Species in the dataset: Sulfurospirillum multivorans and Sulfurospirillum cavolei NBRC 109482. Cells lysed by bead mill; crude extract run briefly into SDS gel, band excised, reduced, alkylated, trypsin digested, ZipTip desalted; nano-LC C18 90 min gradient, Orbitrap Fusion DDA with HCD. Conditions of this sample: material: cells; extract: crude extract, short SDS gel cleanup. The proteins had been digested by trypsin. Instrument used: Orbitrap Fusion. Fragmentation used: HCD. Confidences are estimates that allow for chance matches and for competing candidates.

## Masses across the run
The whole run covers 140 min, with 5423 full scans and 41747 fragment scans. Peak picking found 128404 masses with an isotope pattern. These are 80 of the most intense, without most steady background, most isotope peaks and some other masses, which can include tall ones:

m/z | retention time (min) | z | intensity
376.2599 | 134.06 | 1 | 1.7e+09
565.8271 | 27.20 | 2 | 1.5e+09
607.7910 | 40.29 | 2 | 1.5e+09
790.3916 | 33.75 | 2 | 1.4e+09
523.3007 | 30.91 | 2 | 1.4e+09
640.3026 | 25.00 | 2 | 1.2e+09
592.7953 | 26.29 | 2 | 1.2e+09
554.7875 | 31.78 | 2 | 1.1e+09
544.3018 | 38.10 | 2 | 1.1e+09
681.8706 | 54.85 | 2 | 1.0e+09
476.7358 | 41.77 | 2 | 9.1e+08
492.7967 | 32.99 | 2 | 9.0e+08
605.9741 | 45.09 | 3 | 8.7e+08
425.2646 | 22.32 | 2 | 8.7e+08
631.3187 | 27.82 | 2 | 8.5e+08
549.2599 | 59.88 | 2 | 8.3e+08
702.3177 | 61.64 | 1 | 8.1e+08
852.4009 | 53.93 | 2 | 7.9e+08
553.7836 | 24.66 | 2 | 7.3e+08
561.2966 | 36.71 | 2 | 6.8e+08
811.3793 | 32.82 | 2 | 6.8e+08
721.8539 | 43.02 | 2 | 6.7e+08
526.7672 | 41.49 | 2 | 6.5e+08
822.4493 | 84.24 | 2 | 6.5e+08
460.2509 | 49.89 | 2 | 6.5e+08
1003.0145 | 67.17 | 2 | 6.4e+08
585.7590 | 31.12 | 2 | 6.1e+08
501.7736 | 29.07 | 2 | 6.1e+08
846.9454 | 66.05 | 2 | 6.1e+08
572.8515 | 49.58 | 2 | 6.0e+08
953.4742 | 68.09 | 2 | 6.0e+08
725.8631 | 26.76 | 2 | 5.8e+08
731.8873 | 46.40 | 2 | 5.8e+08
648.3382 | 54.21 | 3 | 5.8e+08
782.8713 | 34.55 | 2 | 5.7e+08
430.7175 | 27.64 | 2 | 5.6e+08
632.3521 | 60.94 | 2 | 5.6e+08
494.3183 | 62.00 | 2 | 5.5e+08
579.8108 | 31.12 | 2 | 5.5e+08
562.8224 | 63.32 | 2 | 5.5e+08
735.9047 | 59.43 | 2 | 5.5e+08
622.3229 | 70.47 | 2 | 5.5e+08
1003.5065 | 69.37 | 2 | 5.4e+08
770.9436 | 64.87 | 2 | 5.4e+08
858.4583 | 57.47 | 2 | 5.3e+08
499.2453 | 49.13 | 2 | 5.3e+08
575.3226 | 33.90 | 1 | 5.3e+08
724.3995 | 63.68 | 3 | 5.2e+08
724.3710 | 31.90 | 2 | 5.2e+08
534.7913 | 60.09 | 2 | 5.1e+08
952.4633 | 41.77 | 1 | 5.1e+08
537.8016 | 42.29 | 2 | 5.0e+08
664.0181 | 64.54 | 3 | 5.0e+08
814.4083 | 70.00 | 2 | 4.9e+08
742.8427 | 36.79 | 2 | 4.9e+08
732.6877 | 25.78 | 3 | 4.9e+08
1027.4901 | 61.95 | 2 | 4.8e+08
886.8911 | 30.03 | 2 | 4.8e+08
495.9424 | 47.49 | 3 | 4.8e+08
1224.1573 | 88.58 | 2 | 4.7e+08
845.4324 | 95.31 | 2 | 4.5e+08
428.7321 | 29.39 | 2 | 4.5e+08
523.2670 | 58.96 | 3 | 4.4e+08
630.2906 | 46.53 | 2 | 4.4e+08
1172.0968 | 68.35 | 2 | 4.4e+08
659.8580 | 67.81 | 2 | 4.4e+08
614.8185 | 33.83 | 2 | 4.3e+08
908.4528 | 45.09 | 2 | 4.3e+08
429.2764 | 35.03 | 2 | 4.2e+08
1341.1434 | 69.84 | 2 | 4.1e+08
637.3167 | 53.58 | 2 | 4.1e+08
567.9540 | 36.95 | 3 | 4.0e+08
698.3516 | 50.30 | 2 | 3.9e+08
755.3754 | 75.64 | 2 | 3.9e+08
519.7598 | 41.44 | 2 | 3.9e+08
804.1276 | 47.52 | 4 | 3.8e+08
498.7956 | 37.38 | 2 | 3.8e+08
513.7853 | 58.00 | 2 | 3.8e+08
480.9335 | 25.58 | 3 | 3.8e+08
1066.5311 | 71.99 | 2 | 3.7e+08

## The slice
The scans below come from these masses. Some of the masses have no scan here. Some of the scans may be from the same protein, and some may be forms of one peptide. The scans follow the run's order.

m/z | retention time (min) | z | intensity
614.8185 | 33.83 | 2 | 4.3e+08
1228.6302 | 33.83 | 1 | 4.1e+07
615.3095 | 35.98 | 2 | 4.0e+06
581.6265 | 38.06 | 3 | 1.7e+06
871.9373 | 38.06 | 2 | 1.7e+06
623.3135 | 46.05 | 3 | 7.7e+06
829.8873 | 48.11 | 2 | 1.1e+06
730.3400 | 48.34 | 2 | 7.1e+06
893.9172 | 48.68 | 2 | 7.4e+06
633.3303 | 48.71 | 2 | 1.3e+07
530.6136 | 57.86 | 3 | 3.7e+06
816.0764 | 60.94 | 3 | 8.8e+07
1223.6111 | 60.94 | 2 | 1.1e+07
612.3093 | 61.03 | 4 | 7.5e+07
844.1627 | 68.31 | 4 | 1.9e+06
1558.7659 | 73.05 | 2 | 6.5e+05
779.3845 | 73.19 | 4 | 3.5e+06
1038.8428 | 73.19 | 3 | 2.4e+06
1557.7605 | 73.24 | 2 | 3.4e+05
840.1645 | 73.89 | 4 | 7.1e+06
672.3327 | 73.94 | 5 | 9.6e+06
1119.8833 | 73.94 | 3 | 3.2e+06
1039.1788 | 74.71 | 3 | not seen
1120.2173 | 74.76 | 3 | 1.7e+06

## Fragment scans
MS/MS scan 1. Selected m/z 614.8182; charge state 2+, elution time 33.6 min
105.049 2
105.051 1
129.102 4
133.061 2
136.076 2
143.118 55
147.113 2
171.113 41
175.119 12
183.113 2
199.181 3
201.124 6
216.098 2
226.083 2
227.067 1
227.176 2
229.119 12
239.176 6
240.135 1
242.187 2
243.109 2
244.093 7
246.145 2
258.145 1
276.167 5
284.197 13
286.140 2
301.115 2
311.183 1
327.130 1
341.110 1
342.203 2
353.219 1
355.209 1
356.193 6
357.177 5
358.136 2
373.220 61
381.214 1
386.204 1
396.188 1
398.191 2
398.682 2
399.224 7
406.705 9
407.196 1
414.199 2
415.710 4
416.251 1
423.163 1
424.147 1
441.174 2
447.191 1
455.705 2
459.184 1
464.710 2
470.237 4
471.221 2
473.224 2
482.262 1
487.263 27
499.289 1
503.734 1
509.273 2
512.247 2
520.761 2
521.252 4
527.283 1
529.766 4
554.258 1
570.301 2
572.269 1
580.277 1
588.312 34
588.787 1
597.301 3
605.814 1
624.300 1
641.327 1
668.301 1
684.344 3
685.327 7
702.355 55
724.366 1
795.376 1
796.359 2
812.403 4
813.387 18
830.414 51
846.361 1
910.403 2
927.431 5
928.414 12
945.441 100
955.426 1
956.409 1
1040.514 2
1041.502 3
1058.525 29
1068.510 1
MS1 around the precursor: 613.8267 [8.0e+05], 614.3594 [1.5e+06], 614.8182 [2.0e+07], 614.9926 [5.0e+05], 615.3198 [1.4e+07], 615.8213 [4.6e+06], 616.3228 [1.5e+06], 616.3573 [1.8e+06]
Assignments: a2 143.118; b2 171.113; y1 175.119; internal-LL-CO 199.181; internal-LD-CO 201.124; internal-NT 216.098; internal-LL 227.176; internal-LD 229.119; internal-QN 243.109; internal-DQ 244.093; y2 276.167; b3 284.197; internal-LLD 342.203; y3-H2O 355.209; y3-NH3 356.193; internal-LDQ 357.177; internal-DQN 358.136; y3 373.220; b4-H2O 381.214; b4 399.224; y7-H2O^2 406.705; y7-NH3^2 407.196; internal-TNPT 414.199; y7^2 415.710; internal-DQNT 459.184; y8-NH3^2 464.710; y4-NH3 470.237; internal-LDQN 471.221; y8^2 473.224; y4 487.263; a5 499.289; b5-H2O 509.273; y9-H2O^2 520.761; y9-NH3^2 521.252; b5 527.283; y9^2 529.766; y5-H2O 570.301; y5 588.312; precursor-H2O^2 605.814; b6-NH3 624.300; b6 641.327; y6-H2O 684.344; y6-NH3 685.327; y6 702.355; b7-H2O 724.366; y7-H2O 812.403; y7-NH3 813.387; y7 830.414; y8-H2O 927.431; y8-NH3 928.414; y8 945.441; y9-H2O 1040.514; y9-NH3 1041.502; y9 1058.525
Rank 1: GLLDQNTNPTR
Match confidence: secure, 99%

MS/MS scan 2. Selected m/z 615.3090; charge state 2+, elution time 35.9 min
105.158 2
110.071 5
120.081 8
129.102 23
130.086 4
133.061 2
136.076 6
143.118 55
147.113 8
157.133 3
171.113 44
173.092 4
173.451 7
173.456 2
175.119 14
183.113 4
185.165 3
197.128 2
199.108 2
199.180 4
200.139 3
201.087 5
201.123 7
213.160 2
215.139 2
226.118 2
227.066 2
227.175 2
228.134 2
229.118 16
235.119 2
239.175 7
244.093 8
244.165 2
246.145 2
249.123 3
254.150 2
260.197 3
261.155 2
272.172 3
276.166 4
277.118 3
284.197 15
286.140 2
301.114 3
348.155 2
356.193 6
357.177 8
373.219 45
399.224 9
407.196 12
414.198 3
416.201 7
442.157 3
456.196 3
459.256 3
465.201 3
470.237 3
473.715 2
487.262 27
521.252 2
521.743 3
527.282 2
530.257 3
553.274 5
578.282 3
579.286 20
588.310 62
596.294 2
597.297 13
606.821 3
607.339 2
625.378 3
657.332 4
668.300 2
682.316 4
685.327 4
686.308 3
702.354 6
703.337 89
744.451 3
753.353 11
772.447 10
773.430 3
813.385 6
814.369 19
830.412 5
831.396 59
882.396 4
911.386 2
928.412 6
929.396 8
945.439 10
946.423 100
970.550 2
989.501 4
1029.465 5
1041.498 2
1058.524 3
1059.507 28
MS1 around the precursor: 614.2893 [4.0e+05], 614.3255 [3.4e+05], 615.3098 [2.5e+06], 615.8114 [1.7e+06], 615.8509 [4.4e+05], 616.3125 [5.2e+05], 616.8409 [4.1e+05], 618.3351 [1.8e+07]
Relative to scan 1, the neutral mass is about 0.98 Da heavier. Recurring here: that scan's b3, b4, b5, y1, y2, y3, y4 and y5. Shifted by that mass, divided by the ion's charge: that scan's y6 to 703.337, y7 to 831.396, y7^2 to 416.201, y8 to 946.423, y8^2 to 473.715.
Assignments: a2 143.118; b2 171.113; y1 175.119; internal-PT 199.108; internal-LL-CO 199.180; internal-LD-CO 201.123; internal-LL 227.175; internal-LD 229.118; internal-DQ 244.093; y2 276.166; b3 284.197; y3-NH3 356.193; internal-LDQ 357.177; y3 373.219; b4 399.224; y7-H2O^2 407.196; internal-TNPT 414.198; y7^2 416.201; y8-NH3^2 465.201; y4-NH3 470.237; y8^2 473.715; y4 487.262; y9-H2O^2 521.252; y9-NH3^2 521.743; b5 527.282; y9^2 530.257; y10-NH3^2 578.282; y5 588.310; y6-H2O 685.327; y6-NH3 686.308; y6 703.337; y7-H2O 813.385; y7-NH3 814.369; y7 831.396; y8-H2O 928.412; y8-NH3 929.396; y8 946.423; y9-H2O 1041.498; y9 1059.507
Rank 1: GLLDQN[Deamidated]TNPTR
Match confidence: secure, 99%

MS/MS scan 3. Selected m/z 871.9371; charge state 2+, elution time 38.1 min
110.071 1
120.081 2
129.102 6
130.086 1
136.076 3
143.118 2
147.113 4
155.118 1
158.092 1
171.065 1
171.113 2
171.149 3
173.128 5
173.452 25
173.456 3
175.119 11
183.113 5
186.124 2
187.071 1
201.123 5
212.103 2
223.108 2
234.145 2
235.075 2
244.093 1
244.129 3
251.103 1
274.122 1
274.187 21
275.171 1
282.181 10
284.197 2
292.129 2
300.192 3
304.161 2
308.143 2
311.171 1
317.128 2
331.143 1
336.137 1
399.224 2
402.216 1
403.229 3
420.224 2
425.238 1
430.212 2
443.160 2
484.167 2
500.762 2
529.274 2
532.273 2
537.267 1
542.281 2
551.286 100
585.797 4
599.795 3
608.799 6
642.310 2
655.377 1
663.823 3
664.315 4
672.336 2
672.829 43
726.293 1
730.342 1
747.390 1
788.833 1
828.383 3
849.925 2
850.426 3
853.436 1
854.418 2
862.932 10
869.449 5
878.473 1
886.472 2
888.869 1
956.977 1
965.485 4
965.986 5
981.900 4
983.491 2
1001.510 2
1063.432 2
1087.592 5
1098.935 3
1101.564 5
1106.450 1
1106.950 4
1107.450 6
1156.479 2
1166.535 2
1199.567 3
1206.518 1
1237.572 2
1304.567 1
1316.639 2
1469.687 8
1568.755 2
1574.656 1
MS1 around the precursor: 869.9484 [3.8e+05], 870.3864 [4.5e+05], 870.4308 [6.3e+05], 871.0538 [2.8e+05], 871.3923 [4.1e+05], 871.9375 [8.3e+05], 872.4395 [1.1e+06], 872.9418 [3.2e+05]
Relative to scan 2, the neutral mass is about 513.26 Da heavier. Shared peaks include scan 2's b2, b3, b4 and y1. Shifted by that mass, divided by the ion's charge: scan 2's y3 to 886.472 (y7 here), y5 to 1101.564 (y9 here), y7^2 to 672.829 (y11^2 here), y8^2 to 730.342 (y12^2 here).
Assignments: a2 143.118; y1-NH3 158.092; b2 171.113; y1 175.119; internal-NP 212.103; internal-DQ 244.093; y2 274.187; b3 284.197; b4 399.224; y3 403.229; y8^2 500.762; y4 532.273; y9-H2O^2 542.281; y9^2 551.286; y10-H2O^2 599.795; y10^2 608.799; b6 642.310; y11-H2O^2 663.823; y11-NH3^2 664.315; y11^2 672.829; y12^2 730.342; precursor-H2O^2 862.932; y7-NH3 869.449; y7 886.472; y8-NH3 983.491; y9 1101.564; y10-NH3 1199.567; b13 1469.687; b14 1568.755
Rank 1: GLLDQN[Deamidated]TNPTREEVR
Match confidence: secure, 99%

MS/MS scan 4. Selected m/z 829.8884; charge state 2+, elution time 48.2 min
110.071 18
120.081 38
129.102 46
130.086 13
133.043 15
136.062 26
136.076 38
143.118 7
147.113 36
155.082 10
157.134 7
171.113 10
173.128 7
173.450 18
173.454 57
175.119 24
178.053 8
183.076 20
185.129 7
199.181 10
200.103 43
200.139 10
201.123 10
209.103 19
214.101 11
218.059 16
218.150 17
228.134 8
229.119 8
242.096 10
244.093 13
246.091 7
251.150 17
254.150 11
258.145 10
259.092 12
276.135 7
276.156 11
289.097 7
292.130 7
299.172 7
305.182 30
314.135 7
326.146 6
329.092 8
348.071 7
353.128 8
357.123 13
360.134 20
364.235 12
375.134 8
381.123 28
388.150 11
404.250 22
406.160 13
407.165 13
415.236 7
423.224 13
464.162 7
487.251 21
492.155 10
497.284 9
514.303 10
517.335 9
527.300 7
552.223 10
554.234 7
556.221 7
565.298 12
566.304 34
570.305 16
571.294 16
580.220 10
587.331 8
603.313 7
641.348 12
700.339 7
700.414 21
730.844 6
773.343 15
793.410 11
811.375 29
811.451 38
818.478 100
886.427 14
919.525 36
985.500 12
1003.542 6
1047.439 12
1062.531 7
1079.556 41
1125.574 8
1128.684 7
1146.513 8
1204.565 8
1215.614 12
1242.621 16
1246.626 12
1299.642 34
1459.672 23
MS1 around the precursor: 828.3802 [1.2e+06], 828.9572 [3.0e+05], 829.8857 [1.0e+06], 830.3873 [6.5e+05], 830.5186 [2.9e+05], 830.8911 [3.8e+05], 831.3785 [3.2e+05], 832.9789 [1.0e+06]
Assignments: immonium F 120.081; y1-H2O 129.102; y1-NH3 130.086; immonium C(cam) 133.043; immonium Y 136.076; y1 147.113; b2-NH3 183.076; b2 200.103; y2-H2O 200.139; y2-NH3 201.123; y2 218.150; internal-VSA 258.145; y3 305.182; b3 360.134; internal-C[Carbamidomethyl]GY 381.123; y4 404.250; internal-PGFI 415.236; internal-PGFIV 514.303; y5 517.335; a5 552.223; b5 580.220; y8 818.478; y9 919.525; y10-NH3 1062.531; y10 1079.556; y11 1242.621; y12 1299.642; y13 1459.672
Rank 1: AQC[Carbamidomethyl]GYC[Carbamidomethyl]TPGFIVSAK
Match confidence: secure, 99%

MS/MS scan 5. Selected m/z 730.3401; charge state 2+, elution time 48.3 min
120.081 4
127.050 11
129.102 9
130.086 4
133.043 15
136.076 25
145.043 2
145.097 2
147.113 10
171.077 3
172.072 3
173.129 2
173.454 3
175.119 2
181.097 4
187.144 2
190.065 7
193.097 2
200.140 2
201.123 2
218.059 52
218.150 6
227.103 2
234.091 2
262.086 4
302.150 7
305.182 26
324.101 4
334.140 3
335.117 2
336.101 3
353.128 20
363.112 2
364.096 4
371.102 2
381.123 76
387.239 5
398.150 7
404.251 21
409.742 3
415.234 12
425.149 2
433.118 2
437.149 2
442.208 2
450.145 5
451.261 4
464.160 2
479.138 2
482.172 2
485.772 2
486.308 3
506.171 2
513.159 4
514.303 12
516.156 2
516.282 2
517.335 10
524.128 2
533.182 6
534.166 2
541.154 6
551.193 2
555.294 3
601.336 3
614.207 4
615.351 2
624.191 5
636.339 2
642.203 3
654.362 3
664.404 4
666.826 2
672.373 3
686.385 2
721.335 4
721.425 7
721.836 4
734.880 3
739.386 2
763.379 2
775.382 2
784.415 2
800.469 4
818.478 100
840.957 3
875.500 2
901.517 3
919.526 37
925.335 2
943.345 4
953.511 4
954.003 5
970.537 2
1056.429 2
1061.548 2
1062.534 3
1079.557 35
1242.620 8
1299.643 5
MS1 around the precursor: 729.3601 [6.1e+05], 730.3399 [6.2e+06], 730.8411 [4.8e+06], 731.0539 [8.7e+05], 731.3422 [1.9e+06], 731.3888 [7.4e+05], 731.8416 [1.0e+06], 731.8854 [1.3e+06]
Relative to scan 4, the neutral mass is about 199.10 Da lighter. The peaks in common include that scan's y3, y4, y5, y8, y9, y10, y11 and y12. Moved by the same mass: that scan's b5 to 381.123 (b3 here).
Assignments: immonium F 120.081; y1-H2O 129.102; y1-NH3 130.086; a1 133.043; immonium Y 136.076; y1 147.113; a2 190.065; y2-H2O 200.140; y2-NH3 201.123; b2 218.059; y2 218.150; internal-C[Carbamidomethyl]T-CO 234.091; internal-C[Carbamidomethyl]T 262.086; internal-PGF 302.150; y3 305.182; internal-YC[Carbamidomethyl] 324.101; a3 353.128; b3-H2O 363.112; b3 381.123; y4 404.251; y8^2 409.742; internal-PGFI 415.234; internal-YC[Carbamidomethyl]T 425.149; y9-H2O^2 451.261; internal-GYC[Carbamidomethyl]T 482.172; a4 513.159; internal-PGFIV 514.303; y5 517.335; b4 541.154; internal-PGFIVS 601.336; a5 614.207; b5-H2O 624.191; b5 642.203; y6 664.404; precursor-H2O^2 721.335; y7 721.425; precursor-H2O^2 isotope 721.836; y8-H2O 800.469; y8 818.478; y9-H2O 901.517; y9 919.526; b8-H2O 925.335; b8 943.345; b9 1056.429; y10-H2O 1061.548; y10-NH3 1062.534; y10 1079.557; y11 1242.620; y12 1299.643
Rank 1: C[Carbamidomethyl]GYC[Carbamidomethyl]TPGFIVSAK
Match confidence: secure, 99%

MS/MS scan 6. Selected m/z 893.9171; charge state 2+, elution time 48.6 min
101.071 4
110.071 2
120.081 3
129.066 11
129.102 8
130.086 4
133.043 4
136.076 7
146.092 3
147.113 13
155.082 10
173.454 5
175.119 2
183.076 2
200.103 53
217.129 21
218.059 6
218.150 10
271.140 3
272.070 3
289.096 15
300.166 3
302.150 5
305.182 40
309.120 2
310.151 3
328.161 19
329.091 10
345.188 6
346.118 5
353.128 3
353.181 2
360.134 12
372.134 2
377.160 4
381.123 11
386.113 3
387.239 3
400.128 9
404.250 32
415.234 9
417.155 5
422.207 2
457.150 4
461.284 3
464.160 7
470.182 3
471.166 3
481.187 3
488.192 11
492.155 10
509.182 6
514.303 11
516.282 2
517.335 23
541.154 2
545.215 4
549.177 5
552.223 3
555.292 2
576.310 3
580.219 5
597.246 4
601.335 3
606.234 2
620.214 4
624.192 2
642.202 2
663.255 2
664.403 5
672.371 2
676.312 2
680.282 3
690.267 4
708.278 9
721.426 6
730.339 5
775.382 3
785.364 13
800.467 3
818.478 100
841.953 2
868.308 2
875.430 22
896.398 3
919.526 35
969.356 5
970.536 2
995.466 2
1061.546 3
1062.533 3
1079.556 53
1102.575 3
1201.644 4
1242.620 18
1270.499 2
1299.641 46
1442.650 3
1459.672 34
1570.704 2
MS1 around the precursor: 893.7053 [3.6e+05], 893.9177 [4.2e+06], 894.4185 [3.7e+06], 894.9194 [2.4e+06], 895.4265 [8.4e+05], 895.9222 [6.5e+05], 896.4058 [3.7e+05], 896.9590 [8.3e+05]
Compared with scan 4, this peptide measures about 128.06 Da heavier. Shared peaks include that scan's y4, y5, y8, y9, y10, y11, y12 and y13. Moved by the same mass: scan 4's b2 to 328.161 (b4 here), b3 to 488.192 (b5 here), b5 to 708.278 (b7 here).
Assignments: a2 101.071; immonium F 120.081; b2 129.066; y1-H2O 129.102; y1-NH3 130.086; immonium C(cam) 133.043; immonium Y 136.076; y1 147.113; internal-PG 155.082; b3 200.103; internal-C[Carbamidomethyl]G 218.059; y2 218.150; internal-AAQ 271.140; internal-QC[Carbamidomethyl] 289.096; a4 300.166; internal-PGF 302.150; y3 305.182; b4-H2O 310.151; b4 328.161; internal-QC[Carbamidomethyl]G 346.118; internal-AQC[Carbamidomethyl] 360.134; internal-C[Carbamidomethyl]GY 381.123; y4 404.250; internal-PGFI 415.234; internal-AQC[Carbamidomethyl]G 417.155; b5-H2O 470.182; b5-NH3 471.166; b5 488.192; internal-QC[Carbamidomethyl]GY 509.182; internal-PGFIV 514.303; y5 517.335; internal-C[Carbamidomethyl]GYC[Carbamidomethyl] 541.154; b6 545.215; internal-PGFIVS 601.335; y6 664.403; a7 680.282; b7-H2O 690.267; b7 708.278; y7 721.426; y13^2 730.339; y14-H2O^2 785.364; y8-H2O 800.467; y8 818.478; b8 868.308; y9 919.526; b9 969.356; y10-H2O 1061.546; y10-NH3 1062.533; y10 1079.556; y11 1242.620; b12 1270.499; y12 1299.641; y13-NH3 1442.650; y13 1459.672; y14-NH3 1570.704
Rank 1: GAAQC[Carbamidomethyl]GYC[Carbamidomethyl]TPGFIVSAK
Match confidence: secure, 99%

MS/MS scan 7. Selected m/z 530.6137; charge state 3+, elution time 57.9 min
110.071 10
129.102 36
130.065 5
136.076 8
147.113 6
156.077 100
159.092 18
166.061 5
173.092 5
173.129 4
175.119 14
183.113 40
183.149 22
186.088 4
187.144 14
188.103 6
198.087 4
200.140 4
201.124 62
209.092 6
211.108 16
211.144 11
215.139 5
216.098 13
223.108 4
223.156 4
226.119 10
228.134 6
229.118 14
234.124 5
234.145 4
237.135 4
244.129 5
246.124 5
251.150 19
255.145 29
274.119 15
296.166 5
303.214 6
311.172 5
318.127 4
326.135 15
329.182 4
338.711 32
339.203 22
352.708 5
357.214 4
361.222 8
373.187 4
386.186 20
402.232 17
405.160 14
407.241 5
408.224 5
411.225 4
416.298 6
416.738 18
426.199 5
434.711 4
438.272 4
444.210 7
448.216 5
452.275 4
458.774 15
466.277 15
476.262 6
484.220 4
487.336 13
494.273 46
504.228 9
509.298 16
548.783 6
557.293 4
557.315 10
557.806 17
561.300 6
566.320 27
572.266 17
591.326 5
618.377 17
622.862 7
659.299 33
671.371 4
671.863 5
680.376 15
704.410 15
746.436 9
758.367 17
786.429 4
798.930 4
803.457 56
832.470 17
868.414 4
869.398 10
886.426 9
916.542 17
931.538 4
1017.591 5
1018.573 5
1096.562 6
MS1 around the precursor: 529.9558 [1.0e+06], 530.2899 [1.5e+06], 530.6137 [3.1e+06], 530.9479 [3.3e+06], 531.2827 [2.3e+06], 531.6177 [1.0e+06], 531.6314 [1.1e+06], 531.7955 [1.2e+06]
Assignments: immonium H 110.071; y1 156.077; immonium W 159.092; b2-H2O 226.119; y2-H2O 237.135; b2 244.129; y2 255.145; b5^2 296.166; b3-H2O 339.203; b6^2 352.708; b3 357.214; internal-VSW 373.187; y3 386.186; internal-SWM 405.160; b7-NH3^2 408.224; b7^2 416.738; y7-H2O^2 434.711; internal-PLQV 438.272; b8^2 466.277; b4-H2O 476.262; b4 494.273; internal-VSWM 504.228; y9^2 548.783; y4 572.266; b5 591.326; y5 659.299; b6 704.410; y6 758.367; b7 832.470; y7-H2O 868.414; y7-NH3 869.398; y7 886.426; b8 931.538; b9 1018.573; y9 1096.562
Rank 1: DKLHPLQVSWMVH
Match confidence: secure, 99%

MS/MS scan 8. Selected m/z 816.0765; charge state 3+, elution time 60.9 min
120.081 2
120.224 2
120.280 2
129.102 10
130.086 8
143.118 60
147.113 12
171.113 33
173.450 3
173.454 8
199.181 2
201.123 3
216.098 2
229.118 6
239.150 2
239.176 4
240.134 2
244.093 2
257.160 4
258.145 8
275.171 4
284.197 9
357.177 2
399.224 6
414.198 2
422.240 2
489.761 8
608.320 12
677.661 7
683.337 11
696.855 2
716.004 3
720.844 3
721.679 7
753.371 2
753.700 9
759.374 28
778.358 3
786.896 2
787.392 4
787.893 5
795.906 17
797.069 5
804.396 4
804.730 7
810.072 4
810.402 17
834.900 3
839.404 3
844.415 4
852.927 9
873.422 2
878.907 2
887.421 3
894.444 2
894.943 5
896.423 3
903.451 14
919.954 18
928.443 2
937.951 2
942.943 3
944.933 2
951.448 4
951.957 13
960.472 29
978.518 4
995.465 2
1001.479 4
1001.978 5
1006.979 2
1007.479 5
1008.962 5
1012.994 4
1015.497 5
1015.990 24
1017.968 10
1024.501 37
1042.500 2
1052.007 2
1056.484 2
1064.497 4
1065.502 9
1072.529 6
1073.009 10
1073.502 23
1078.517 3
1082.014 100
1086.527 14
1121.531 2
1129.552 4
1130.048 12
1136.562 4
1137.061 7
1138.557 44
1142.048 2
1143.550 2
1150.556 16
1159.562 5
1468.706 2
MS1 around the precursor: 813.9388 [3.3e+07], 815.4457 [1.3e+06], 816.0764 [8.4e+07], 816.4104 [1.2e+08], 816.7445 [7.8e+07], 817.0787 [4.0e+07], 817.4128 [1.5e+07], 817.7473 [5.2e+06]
Compared with scan 1, the neutral mass is about 1217.59 Da heavier. The peaks in common include that scan's b2, b3 and b4. Shifted by that mass, divided by the ion's charge: scan 1's y7^2 to 1024.501 (y16^2 here), y8^2 to 1082.014 (y17^2 here), y9^2 to 1138.557 (y18^2 here).
Assignments: immonium F 120.081; y1-H2O 129.102; y1-NH3 130.086; a2 143.118; y1 147.113; b2 171.113; internal-LD-CO 201.123; internal-NT 216.098; internal-LD 229.118; internal-DQ 244.093; y2-H2O 257.160; y2-NH3 258.145; y2 275.171; b3 284.197; internal-LDQ 357.177; b4 399.224; internal-TNPT 414.198; y3 422.240; y7^2 489.761; y4 608.320; y10^2 696.855; y17^3 721.679; y18^3 759.374; y12-H2O^2 786.896; y12-NH3^2 787.392; y12-NH3^2 isotope 787.893; y12^2 795.906; y19^3 797.069; precursor-H2O^3 810.072; precursor-NH3^3 810.402; y13-NH3^2 844.415; y13^2 852.927; y14-H2O^2 894.444; y14-NH3^2 894.943; y14^2 903.451; b16^2 919.954; y15-NH3^2 951.957; y15^2 960.472; y7 978.518; b17^2 1012.994; y16-H2O^2 1015.497; y16-NH3^2 1015.990; y16^2 1024.501; y17-H2O^2 1073.009; y17-NH3^2 1073.502; y17^2 1082.014; b18^2 1086.527; y18-H2O^2 1129.552; y18-NH3^2 1130.048; y18^2 1138.557; b19-NH3^2 1142.048; b19^2 1150.556; b13 1468.706
Rank 1: GLLDQNTNPTREEVRDWFQK
Match confidence: secure, 99%

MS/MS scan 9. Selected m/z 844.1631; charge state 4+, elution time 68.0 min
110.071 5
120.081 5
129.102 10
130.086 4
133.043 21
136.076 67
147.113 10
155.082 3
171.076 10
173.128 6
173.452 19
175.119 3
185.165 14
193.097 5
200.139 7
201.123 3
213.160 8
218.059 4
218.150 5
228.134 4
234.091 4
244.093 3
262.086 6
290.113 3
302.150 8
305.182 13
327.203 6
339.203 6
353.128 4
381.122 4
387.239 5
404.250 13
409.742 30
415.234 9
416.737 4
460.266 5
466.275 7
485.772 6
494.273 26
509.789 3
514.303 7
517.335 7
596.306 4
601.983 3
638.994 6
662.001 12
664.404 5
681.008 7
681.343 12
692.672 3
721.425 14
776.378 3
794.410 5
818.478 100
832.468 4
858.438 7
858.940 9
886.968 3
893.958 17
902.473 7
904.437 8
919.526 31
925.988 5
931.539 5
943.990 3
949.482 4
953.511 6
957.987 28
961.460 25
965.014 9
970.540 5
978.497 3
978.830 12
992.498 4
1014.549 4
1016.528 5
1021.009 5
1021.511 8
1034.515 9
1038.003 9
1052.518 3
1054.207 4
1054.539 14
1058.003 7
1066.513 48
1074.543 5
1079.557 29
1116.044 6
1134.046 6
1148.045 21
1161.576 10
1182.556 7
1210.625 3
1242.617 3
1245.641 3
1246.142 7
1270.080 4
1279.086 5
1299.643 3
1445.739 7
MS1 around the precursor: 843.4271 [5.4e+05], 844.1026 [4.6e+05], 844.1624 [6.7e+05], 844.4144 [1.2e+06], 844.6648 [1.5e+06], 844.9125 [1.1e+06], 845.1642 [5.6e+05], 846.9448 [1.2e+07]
Compared with scan 6, the neutral mass is about 1586.80 Da heavier. Shared peaks include scan 6's y5, y6, y7, y8, y9, y10, y11 and y12.
Assignments: immonium H 110.071; immonium F 120.081; y1-H2O 129.102; y1-NH3 130.086; immonium C(cam) 133.043; immonium Y 136.076; y1 147.113; internal-PG 155.082; internal-IV-CO 185.165; y2-H2O 200.139; y2-NH3 201.123; internal-IV 213.160; internal-C[Carbamidomethyl]G 218.059; y2 218.150; internal-QV 228.134; internal-C[Carbamidomethyl]T-CO 234.091; internal-C[Carbamidomethyl]T 262.086; internal-PGF 302.150; y3 305.182; b3-H2O 339.203; internal-C[Carbamidomethyl]GY 381.122; y4 404.250; y8^2 409.742; internal-PGFI 415.234; b7^2 416.737; y9^2 460.266; b8^2 466.275; b4 494.273; b9^2 509.789; internal-PGFIV 514.303; y5 517.335; b16^3 596.306; b17^3 638.994; y6 664.404; y7 721.425; b13^2 794.410; y8 818.478; b7 832.468; b15^2 858.438; b15^2 isotope 858.940; b16^2 893.958; y9 919.526; b8 931.539; b17-NH3^2 949.482; b17^2 957.987; b18^2 1038.003; b19-NH3^2 1058.003; b19^2 1066.513; y10 1079.557; b20^2 1148.045; y11 1242.617; b22-NH3^2 1270.080; y12 1299.643
Rank 1: DKLHPLQVSWM[Oxidation]VHGAAQC[Carbamidomethyl]GYC[Carbamidomethyl]TPGFIVSAK
Match confidence: secure, 99%

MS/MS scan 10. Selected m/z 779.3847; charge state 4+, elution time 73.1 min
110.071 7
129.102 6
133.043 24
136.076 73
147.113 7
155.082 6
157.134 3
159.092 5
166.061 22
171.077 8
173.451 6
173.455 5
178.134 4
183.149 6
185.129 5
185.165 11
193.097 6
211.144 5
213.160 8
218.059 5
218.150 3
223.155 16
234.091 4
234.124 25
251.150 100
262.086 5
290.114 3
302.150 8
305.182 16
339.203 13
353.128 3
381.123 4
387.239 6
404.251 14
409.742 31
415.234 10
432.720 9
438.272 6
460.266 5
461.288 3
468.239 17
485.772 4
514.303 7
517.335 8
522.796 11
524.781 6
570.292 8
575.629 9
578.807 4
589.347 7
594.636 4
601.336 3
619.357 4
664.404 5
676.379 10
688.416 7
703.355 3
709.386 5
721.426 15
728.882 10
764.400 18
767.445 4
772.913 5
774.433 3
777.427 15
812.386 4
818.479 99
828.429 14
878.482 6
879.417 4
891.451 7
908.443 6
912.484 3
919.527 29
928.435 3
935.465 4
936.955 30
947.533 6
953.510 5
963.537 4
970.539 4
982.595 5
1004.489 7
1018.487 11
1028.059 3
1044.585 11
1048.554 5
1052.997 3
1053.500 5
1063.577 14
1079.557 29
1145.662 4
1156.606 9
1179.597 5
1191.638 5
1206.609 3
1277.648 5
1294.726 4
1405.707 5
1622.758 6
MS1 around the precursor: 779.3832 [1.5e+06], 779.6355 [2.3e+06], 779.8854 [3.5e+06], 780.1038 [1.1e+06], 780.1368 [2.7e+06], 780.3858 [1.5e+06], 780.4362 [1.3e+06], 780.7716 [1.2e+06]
Against scan 6, this peptide measures about 1327.69 Da heavier. Recurring here: that scan's y3, y4, y5, y6, y7, y8, y9 and y10.
Assignments: immonium H 110.071; y1-H2O 129.102; immonium C(cam) 133.043; immonium Y 136.076; y1 147.113; internal-PG 155.082; immonium W 159.092; internal-PL-CO 183.149; internal-IV-CO 185.165; internal-PL 211.144; internal-IV 213.160; internal-C[Carbamidomethyl]G 218.059; y2 218.150; a2 223.155; internal-C[Carbamidomethyl]T-CO 234.091; b2 251.150; internal-C[Carbamidomethyl]T 262.086; internal-PGF 302.150; y3 305.182; internal-PLQ 339.203; internal-C[Carbamidomethyl]GY 381.123; y4 404.251; y8^2 409.742; internal-PGFI 415.234; internal-PLQV 438.272; y9^2 460.266; b4 461.288; internal-PGFIV 514.303; y5 517.335; b5 589.347; internal-PGFIVS 601.336; y6 664.404; b6 688.416; y7 721.426; b13^2 728.882; b14^2 764.400; y8 818.479; b15^2 828.429; b16^2 908.443; y9 919.527; b17-NH3^2 928.435; b17^2 936.955; b18^2 1018.487; y10 1079.557; b10 1191.638
Rank 1: LHPLQVSWMVHGAAQC[Carbamidomethyl]GYC[Carbamidomethyl]TPGFIVSAK
Match confidence: secure, 99%

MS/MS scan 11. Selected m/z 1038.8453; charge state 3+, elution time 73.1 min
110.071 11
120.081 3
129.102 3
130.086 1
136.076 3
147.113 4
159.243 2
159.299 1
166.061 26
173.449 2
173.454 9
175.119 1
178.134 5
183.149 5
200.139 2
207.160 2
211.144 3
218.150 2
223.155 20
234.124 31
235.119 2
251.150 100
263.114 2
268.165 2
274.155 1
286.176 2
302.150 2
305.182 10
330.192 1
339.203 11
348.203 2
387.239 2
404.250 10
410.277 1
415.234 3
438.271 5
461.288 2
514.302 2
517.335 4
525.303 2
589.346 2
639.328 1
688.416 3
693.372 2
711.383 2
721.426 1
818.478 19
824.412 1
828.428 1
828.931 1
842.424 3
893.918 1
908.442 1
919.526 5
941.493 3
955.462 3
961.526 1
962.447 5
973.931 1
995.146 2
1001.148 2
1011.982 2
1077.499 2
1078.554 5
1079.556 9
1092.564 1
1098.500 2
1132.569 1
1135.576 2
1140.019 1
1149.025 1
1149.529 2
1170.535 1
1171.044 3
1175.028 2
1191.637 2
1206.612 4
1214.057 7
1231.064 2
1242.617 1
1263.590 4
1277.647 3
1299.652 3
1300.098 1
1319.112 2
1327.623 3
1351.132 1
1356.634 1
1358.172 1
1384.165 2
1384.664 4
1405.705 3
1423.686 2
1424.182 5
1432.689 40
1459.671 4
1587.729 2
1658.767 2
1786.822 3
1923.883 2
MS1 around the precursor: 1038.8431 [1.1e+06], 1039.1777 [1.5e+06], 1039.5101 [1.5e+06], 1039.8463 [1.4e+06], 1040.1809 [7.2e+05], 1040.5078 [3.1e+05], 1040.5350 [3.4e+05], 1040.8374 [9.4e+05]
Same neutral mass as scan 10, in a different charge state and at about the same time. Shared peaks include scan 10's y2, y3, y4, y5, y7, y8, y9 and y10.
Assignments: immonium H 110.071; immonium F 120.081; y1-H2O 129.102; y1-NH3 130.086; immonium Y 136.076; y1 147.113; internal-PL-CO 183.149; y2-H2O 200.139; internal-PL 211.144; y2 218.150; a2 223.155; internal-HP 235.119; b2 251.150; internal-PGF 302.150; y3 305.182; b3-H2O 330.192; internal-PLQ 339.203; b3 348.203; y4 404.250; internal-PGFI 415.234; internal-PLQV 438.271; b4 461.288; internal-PGFIV 514.302; y5 517.335; internal-PLQVS 525.303; b5 589.346; b6 688.416; internal-PLQVSW 711.383; y7 721.426; y8 818.478; b15^2 828.428; b15^2 isotope 828.931; y17^2 893.918; b16^2 908.442; y9 919.526; y26^3 955.462; b8 961.526; y18^2 962.447; y27^3 1001.148; y19^2 1011.982; y20^2 1077.499; y10 1079.556; b9 1092.564; b19^2 1098.500; b20-H2O^2 1140.019; b20^2 1149.025; b20^2 isotope 1149.529; y21^2 1170.535; y21^2 isotope 1171.044; b10 1191.637; y22^2 1214.057; y11 1242.617; y23^2 1263.590; y12 1299.652; y24-NH3^2 1319.112; y24^2 1327.623; y25^2 1384.165; y25^2 isotope 1384.664; y26-H2O^2 1423.686; y26-NH3^2 1424.182; y26^2 1432.689; y13 1459.671; y14 1587.729; y15 1658.767; y17 1786.822; y18 1923.883
Rank 1: LHPLQVSWMVHGAAQC[Carbamidomethyl]GYC[Carbamidomethyl]TPGFIVSAK
Match confidence: secure, 99%

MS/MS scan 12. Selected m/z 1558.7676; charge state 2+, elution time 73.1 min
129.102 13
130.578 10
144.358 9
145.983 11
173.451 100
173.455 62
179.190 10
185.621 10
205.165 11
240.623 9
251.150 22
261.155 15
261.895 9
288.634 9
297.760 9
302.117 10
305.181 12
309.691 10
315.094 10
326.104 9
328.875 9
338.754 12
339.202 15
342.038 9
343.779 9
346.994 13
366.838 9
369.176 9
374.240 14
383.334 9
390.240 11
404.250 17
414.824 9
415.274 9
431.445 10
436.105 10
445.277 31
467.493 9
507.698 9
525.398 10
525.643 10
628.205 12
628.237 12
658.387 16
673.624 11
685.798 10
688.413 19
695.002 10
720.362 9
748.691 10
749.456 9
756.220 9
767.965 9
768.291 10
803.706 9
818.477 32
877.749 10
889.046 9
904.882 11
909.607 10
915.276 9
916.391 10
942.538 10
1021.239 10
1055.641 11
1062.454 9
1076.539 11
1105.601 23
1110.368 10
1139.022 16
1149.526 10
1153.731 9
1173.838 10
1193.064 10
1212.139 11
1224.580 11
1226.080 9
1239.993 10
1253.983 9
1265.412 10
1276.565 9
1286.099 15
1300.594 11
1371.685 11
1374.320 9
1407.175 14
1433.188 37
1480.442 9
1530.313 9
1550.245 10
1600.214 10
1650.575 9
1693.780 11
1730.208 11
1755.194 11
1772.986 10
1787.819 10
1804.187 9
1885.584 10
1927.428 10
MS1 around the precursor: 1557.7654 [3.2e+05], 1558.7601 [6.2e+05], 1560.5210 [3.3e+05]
Assignments: y1-H2O 129.102; b2 251.150; y3 305.181; y4 404.250; b6 688.413; y8 818.477; b20^2 1149.526; y26^2 1433.188; y17 1787.819
Rank 1: LHPLQVSWMVHGAAQ[Deamidated]C[Carbamidomethyl]GYC[Carbamidomethyl]TPGFIVSAK with an M+1 precursor
Match confidence: outside chance, 35%
Other possibilities: LHPLQVSWMVHGAAQC[Carbamidomethyl]GYC[Carbamidomethyl]TPGFIVSAK with an M+2 precursor, outside chance, 20%; anything else, uncertain, 45%
The extra dalton could be deamidation or an isotope peak.

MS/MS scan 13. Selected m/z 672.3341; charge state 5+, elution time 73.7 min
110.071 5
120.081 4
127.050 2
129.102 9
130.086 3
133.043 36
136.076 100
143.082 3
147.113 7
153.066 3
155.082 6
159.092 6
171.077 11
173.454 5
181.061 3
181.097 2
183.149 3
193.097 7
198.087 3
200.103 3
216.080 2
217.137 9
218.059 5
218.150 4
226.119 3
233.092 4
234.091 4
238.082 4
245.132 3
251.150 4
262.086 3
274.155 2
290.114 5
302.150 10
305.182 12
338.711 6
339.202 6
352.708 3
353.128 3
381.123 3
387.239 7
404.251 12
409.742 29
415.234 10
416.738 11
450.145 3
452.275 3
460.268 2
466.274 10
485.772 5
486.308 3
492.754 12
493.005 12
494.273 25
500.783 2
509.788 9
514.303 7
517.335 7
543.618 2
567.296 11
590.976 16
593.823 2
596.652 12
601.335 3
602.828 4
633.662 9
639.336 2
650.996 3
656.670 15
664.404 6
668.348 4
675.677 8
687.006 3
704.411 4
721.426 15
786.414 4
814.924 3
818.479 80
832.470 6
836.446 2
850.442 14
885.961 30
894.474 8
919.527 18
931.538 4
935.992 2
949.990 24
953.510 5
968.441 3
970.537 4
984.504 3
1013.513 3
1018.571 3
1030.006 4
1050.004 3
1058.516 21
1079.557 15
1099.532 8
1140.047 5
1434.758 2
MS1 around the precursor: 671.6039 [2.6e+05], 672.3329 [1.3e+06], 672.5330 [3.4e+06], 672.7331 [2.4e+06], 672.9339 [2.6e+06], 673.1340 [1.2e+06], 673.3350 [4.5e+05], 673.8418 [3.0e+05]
Compared with scan 9, the neutral mass is about 15.99 Da lighter. Shared peaks include scan 9's y5, y6, y7, y8, y8^2, y9, y9^2 and y10. Moved by the same mass, divided by the ion's charge: that scan's b13^2 to 786.414, b15^2 to 850.442, b16^2 to 885.961, b16^3 to 590.976, b17^2 to 949.990.
Assignments: immonium H 110.071; immonium F 120.081; y1-H2O 129.102; y1-NH3 130.086; immonium C(cam) 133.043; immonium Y 136.076; internal-AA 143.082; y1 147.113; internal-PG 155.082; immonium W 159.092; internal-AQ 200.103; internal-C[Carbamidomethyl]G 218.059; y2 218.150; b2-H2O 226.119; internal-C[Carbamidomethyl]T-CO 234.091; internal-LH 251.150; internal-C[Carbamidomethyl]T 262.086; internal-PGF 302.150; y3 305.182; b3-H2O 339.202; b6^2 352.708; internal-C[Carbamidomethyl]GY 381.123; y4 404.251; y8^2 409.742; internal-PGFI 415.234; b7^2 416.738; y9^2 460.268; b8^2 466.274; b4 494.273; b9-H2O^2 500.783; b9^2 509.788; internal-PGFIV 514.303; y5 517.335; b14^3 543.618; b15^3 567.296; b16^3 590.976; b10-H2O^2 593.823; internal-PGFIVS 601.335; b10^2 602.828; b17^3 633.662; y6 664.404; b11^2 668.348; b18^3 687.006; b6 704.411; y7 721.426; b13^2 786.414; b14^2 814.924; y8 818.479; b7 832.470; b15^2 850.442; b16^2 885.961; y9 919.527; b8 931.538; b17^2 949.990; b9 1018.571; b18^2 1030.006; b19-NH3^2 1050.004; b19^2 1058.516; y10 1079.557; b20^2 1140.047; b12 1434.758
Rank 1: DKLHPLQVSWMVHGAAQC[Carbamidomethyl]GYC[Carbamidomethyl]TPGFIVSAK
Match confidence: secure, 99%

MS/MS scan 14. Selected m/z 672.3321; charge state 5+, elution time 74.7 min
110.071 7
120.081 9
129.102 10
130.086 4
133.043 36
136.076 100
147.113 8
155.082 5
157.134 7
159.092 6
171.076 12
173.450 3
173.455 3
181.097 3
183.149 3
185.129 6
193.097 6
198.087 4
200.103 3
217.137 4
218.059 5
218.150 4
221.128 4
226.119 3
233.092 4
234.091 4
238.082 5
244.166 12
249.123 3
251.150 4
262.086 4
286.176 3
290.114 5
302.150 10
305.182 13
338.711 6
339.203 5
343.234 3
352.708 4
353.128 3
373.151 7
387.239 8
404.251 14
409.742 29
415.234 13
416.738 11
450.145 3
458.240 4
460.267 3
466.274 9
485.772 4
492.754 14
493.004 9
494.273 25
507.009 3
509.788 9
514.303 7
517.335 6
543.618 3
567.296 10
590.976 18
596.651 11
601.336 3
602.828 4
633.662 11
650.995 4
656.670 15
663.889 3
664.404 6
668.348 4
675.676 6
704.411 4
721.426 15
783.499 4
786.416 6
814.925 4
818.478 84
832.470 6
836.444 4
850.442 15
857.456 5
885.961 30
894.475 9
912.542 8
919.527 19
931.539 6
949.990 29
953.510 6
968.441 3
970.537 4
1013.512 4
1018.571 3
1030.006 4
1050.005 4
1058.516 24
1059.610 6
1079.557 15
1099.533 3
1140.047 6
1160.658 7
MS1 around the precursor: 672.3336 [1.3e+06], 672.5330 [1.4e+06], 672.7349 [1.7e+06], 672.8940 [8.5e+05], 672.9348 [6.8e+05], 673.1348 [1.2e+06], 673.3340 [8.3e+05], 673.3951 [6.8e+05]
Same precursor as scan 13. Recurring here: scan 13's y5, y6, y7, y8, y8^2, y9, y9^2 and y10.
Assignments: immonium H 110.071; immonium F 120.081; y1-H2O 129.102; y1-NH3 130.086; immonium C(cam) 133.043; immonium Y 136.076; y1 147.113; internal-PG 155.082; immonium W 159.092; internal-AQ 200.103; internal-C[Carbamidomethyl]G 218.059; y2 218.150; b2-H2O 226.119; internal-C[Carbamidomethyl]T-CO 234.091; internal-LH 251.150; internal-C[Carbamidomethyl]T 262.086; internal-PGF 302.150; y3 305.182; b3-H2O 339.203; b6^2 352.708; y4 404.251; y8^2 409.742; internal-PGFI 415.234; b7^2 416.738; y9^2 460.267; b8^2 466.274; b4 494.273; b9^2 509.788; internal-PGFIV 514.303; y5 517.335; b14^3 543.618; b15^3 567.296; b16^3 590.976; internal-PGFIVS 601.336; b10^2 602.828; b17^3 633.662; y6 664.404; b11^2 668.348; b6 704.411; y7 721.426; b13^2 786.416; b14^2 814.925; y8 818.478; b7 832.470; b15^2 850.442; b16^2 885.961; y9 919.527; b8 931.539; b17^2 949.990; b9 1018.571; b18^2 1030.006; b19-NH3^2 1050.005; b19^2 1058.516; y10 1079.557; b20^2 1140.047
Rank 1: DKLHPLQVSWMVHGAAQC[Carbamidomethyl]GYC[Carbamidomethyl]TPGFIVSAK
Match confidence: secure, 99%
Probable co-eluting peptide: ALTFEDVLLVPK (2+), giving b2 185.129; y2 244.166; b3 286.176; y3 343.234; y7 783.499; y8 912.542; y9 1059.610; y10 1160.658

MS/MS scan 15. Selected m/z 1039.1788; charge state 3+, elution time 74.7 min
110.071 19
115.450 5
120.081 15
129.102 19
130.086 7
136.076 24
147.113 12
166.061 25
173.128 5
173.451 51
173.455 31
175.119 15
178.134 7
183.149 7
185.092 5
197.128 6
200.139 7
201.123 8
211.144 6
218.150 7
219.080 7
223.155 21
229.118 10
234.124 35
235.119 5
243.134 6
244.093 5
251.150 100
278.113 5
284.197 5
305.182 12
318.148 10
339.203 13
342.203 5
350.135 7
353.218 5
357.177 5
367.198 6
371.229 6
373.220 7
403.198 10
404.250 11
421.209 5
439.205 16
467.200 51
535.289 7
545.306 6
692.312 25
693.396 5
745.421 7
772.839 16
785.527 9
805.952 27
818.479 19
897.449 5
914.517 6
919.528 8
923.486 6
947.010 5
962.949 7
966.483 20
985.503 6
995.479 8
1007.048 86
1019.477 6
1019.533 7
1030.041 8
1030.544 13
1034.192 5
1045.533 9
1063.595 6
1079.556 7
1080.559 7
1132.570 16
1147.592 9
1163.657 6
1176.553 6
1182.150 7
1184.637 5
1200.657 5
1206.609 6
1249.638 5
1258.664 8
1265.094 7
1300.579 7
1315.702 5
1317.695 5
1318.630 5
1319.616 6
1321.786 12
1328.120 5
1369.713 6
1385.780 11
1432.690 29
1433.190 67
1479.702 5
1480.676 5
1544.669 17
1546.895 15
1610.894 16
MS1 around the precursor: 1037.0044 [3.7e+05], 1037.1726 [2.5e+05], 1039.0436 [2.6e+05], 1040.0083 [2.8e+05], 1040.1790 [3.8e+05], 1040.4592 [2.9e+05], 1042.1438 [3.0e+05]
Assignments: immonium H 110.071; immonium F 120.081; y1-H2O 129.102; y1-NH3 130.086; immonium Y 136.076; y1 147.113; y2-H2O 200.139; y2-NH3 201.123; y2 218.150; a2 223.155; b2 251.150; y3 305.182; internal-PLQ 339.203; internal-IVSA 371.229; internal-TPGF 403.198; y4 404.250; y8 818.479; y9 919.528; y10 1079.556; y10 isotope 1080.559; y26^2 1432.690; y26^2 isotope 1433.190
Rank 1: LHPLQVSWMVHGAAQC[Carbamidomethyl]GYC[Carbamidomethyl]TPGFIVSAK with an M+1 precursor
Match confidence: probable, 85%
Other possibilities: anything else, outside chance, 15%

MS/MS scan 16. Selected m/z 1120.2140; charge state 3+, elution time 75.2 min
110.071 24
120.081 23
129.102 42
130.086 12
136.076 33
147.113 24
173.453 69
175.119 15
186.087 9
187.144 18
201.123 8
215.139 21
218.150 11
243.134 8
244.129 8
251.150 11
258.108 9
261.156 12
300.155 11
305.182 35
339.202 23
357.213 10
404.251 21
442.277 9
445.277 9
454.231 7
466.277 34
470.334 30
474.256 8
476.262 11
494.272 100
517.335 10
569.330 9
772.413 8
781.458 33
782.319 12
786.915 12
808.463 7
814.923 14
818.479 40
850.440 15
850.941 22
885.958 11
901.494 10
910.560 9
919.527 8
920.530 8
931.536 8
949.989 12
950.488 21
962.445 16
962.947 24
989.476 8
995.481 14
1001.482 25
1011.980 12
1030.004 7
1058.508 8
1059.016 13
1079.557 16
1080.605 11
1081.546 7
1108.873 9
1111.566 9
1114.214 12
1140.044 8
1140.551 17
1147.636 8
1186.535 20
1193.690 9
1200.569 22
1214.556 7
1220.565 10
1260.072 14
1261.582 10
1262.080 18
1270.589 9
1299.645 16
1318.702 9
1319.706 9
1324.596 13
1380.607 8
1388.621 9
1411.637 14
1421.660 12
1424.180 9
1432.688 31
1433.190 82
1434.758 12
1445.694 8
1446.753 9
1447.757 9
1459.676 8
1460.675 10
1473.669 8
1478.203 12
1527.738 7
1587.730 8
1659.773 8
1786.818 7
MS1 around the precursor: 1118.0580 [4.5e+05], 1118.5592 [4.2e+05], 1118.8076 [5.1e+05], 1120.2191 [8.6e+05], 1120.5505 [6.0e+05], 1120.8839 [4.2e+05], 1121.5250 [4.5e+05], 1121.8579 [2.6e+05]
Assignments: immonium H 110.071; immonium F 120.081; y1-H2O 129.102; y1-NH3 130.086; immonium Y 136.076; y1 147.113; y2-NH3 201.123; y2 218.150; b2 244.129; internal-LH 251.150; y3 305.182; b3-H2O 339.202; b3 357.213; y4 404.251; a4 466.277; b4-H2O 476.262; b4 494.272; y5 517.335; b14^2 814.923; y8 818.479; b15^2 850.440; b15^2 isotope 850.941; b16^2 885.958; y9 919.527; y9 isotope 920.530; b8 931.536; b17^2 949.989; b17^2 isotope 950.488; y18^2 962.445; y18^2 isotope 962.947; y19^2 1011.980; b18^2 1030.004; b19^2 1058.508; b19^2 isotope 1059.016; y10 1079.557; y29^3 1081.546; precursor-NH3^3 1114.214; b20^2 1140.044; b20^2 isotope 1140.551; b22-H2O^2 1261.582; b22-NH3^2 1262.080; b22^2 1270.589; y12 1299.645; y26-NH3^2 1424.180; y26^2 1432.688; y26^2 isotope 1433.190; b12 1434.758; y13 1459.676; y13 isotope 1460.675; y14 1587.730; y17 1786.818
Rank 1: DKLHPLQVSWMVHGAAQC[Carbamidomethyl]GYC[Carbamidomethyl]TPGFIVSAK with an M+1 precursor
Match confidence: probable, 90%

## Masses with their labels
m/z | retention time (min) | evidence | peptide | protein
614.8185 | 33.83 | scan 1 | GLLDQNTNPTR | Aldehyde oxidoreductase (A0AA86AMD8)
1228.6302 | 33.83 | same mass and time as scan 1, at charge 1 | GLLDQNTNPTR | Aldehyde oxidoreductase (A0AA86AMD8)
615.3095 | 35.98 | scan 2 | GLLDQN[Deamidated]TNPTR | Aldehyde oxidoreductase (A0AA86AMD8)
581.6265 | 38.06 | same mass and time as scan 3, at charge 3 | GLLDQN[Deamidated]TNPTREEVR | Aldehyde oxidoreductase (A0AA86AMD8)
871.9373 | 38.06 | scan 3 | GLLDQN[Deamidated]TNPTREEVR | Aldehyde oxidoreductase (A0AA86AMD8)
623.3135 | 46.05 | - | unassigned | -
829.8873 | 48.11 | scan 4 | AQC[Carbamidomethyl]GYC[Carbamidomethyl]TPGFIVSAK | Aldehyde oxidoreductase (A0AA86AMD8)
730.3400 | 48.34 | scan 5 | C[Carbamidomethyl]GYC[Carbamidomethyl]TPGFIVSAK | Aldehyde oxidoreductase (A0AA86AMD8)
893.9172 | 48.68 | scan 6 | GAAQC[Carbamidomethyl]GYC[Carbamidomethyl]TPGFIVSAK | Aldehyde oxidoreductase (A0AA86AMD8)
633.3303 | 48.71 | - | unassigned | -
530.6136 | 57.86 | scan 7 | DKLHPLQVSWMVH | Aldehyde oxidoreductase (A0AA86AMD8)
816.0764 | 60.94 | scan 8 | GLLDQNTNPTREEVRDWFQK | Aldehyde oxidoreductase (A0AA86AMD8)
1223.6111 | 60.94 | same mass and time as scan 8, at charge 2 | GLLDQNTNPTREEVRDWFQK | Aldehyde oxidoreductase (A0AA86AMD8)
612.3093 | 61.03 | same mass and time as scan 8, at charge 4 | GLLDQNTNPTREEVRDWFQK | Aldehyde oxidoreductase (A0AA86AMD8)
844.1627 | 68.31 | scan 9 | DKLHPLQVSWM[Oxidation]VHGAAQC[Carbamidomethyl]GYC[Carbamidomethyl]TPGFIVSAK | Aldehyde oxidoreductase (A0AA86AMD8)
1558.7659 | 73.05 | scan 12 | LHPLQVSWMVHGAAQ[Deamidated]C[Carbamidomethyl]GYC[Carbamidomethyl]TPGFIVSAK with an M+1 precursor (only a guess) | Aldehyde oxidoreductase (A0AA86AMD8), if the peptide is right
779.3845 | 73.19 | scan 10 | LHPLQVSWMVHGAAQC[Carbamidomethyl]GYC[Carbamidomethyl]TPGFIVSAK | Aldehyde oxidoreductase (A0AA86AMD8)
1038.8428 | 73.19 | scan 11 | LHPLQVSWMVHGAAQC[Carbamidomethyl]GYC[Carbamidomethyl]TPGFIVSAK | Aldehyde oxidoreductase (A0AA86AMD8)
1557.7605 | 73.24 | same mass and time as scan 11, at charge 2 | LHPLQVSWMVHGAAQC[Carbamidomethyl]GYC[Carbamidomethyl]TPGFIVSAK | Aldehyde oxidoreductase (A0AA86AMD8)
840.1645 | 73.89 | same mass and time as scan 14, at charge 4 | DKLHPLQVSWMVHGAAQC[Carbamidomethyl]GYC[Carbamidomethyl]TPGFIVSAK | Aldehyde oxidoreductase (A0AA86AMD8)
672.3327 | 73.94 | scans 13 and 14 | DKLHPLQVSWMVHGAAQC[Carbamidomethyl]GYC[Carbamidomethyl]TPGFIVSAK | Aldehyde oxidoreductase (A0AA86AMD8)
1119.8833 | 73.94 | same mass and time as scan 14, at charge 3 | DKLHPLQVSWMVHGAAQC[Carbamidomethyl]GYC[Carbamidomethyl]TPGFIVSAK | Aldehyde oxidoreductase (A0AA86AMD8)
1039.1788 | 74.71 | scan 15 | LHPLQVSWMVHGAAQC[Carbamidomethyl]GYC[Carbamidomethyl]TPGFIVSAK with an M+1 precursor | Aldehyde oxidoreductase (A0AA86AMD8)
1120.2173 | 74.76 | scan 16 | DKLHPLQVSWMVHGAAQC[Carbamidomethyl]GYC[Carbamidomethyl]TPGFIVSAK with an M+1 precursor | Aldehyde oxidoreductase (A0AA86AMD8)

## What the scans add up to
- Scans 1, 2, 3, 4, 5, 6, 7, 8, 9, 10, 11, 13, 14, 15 and 16: 9 peptides of Aldehyde oxidoreductase (SMUL_2101, A0AA86AMD8). These scans cover residues 83-132 of its 906 residues. Scan 12 may belong here too.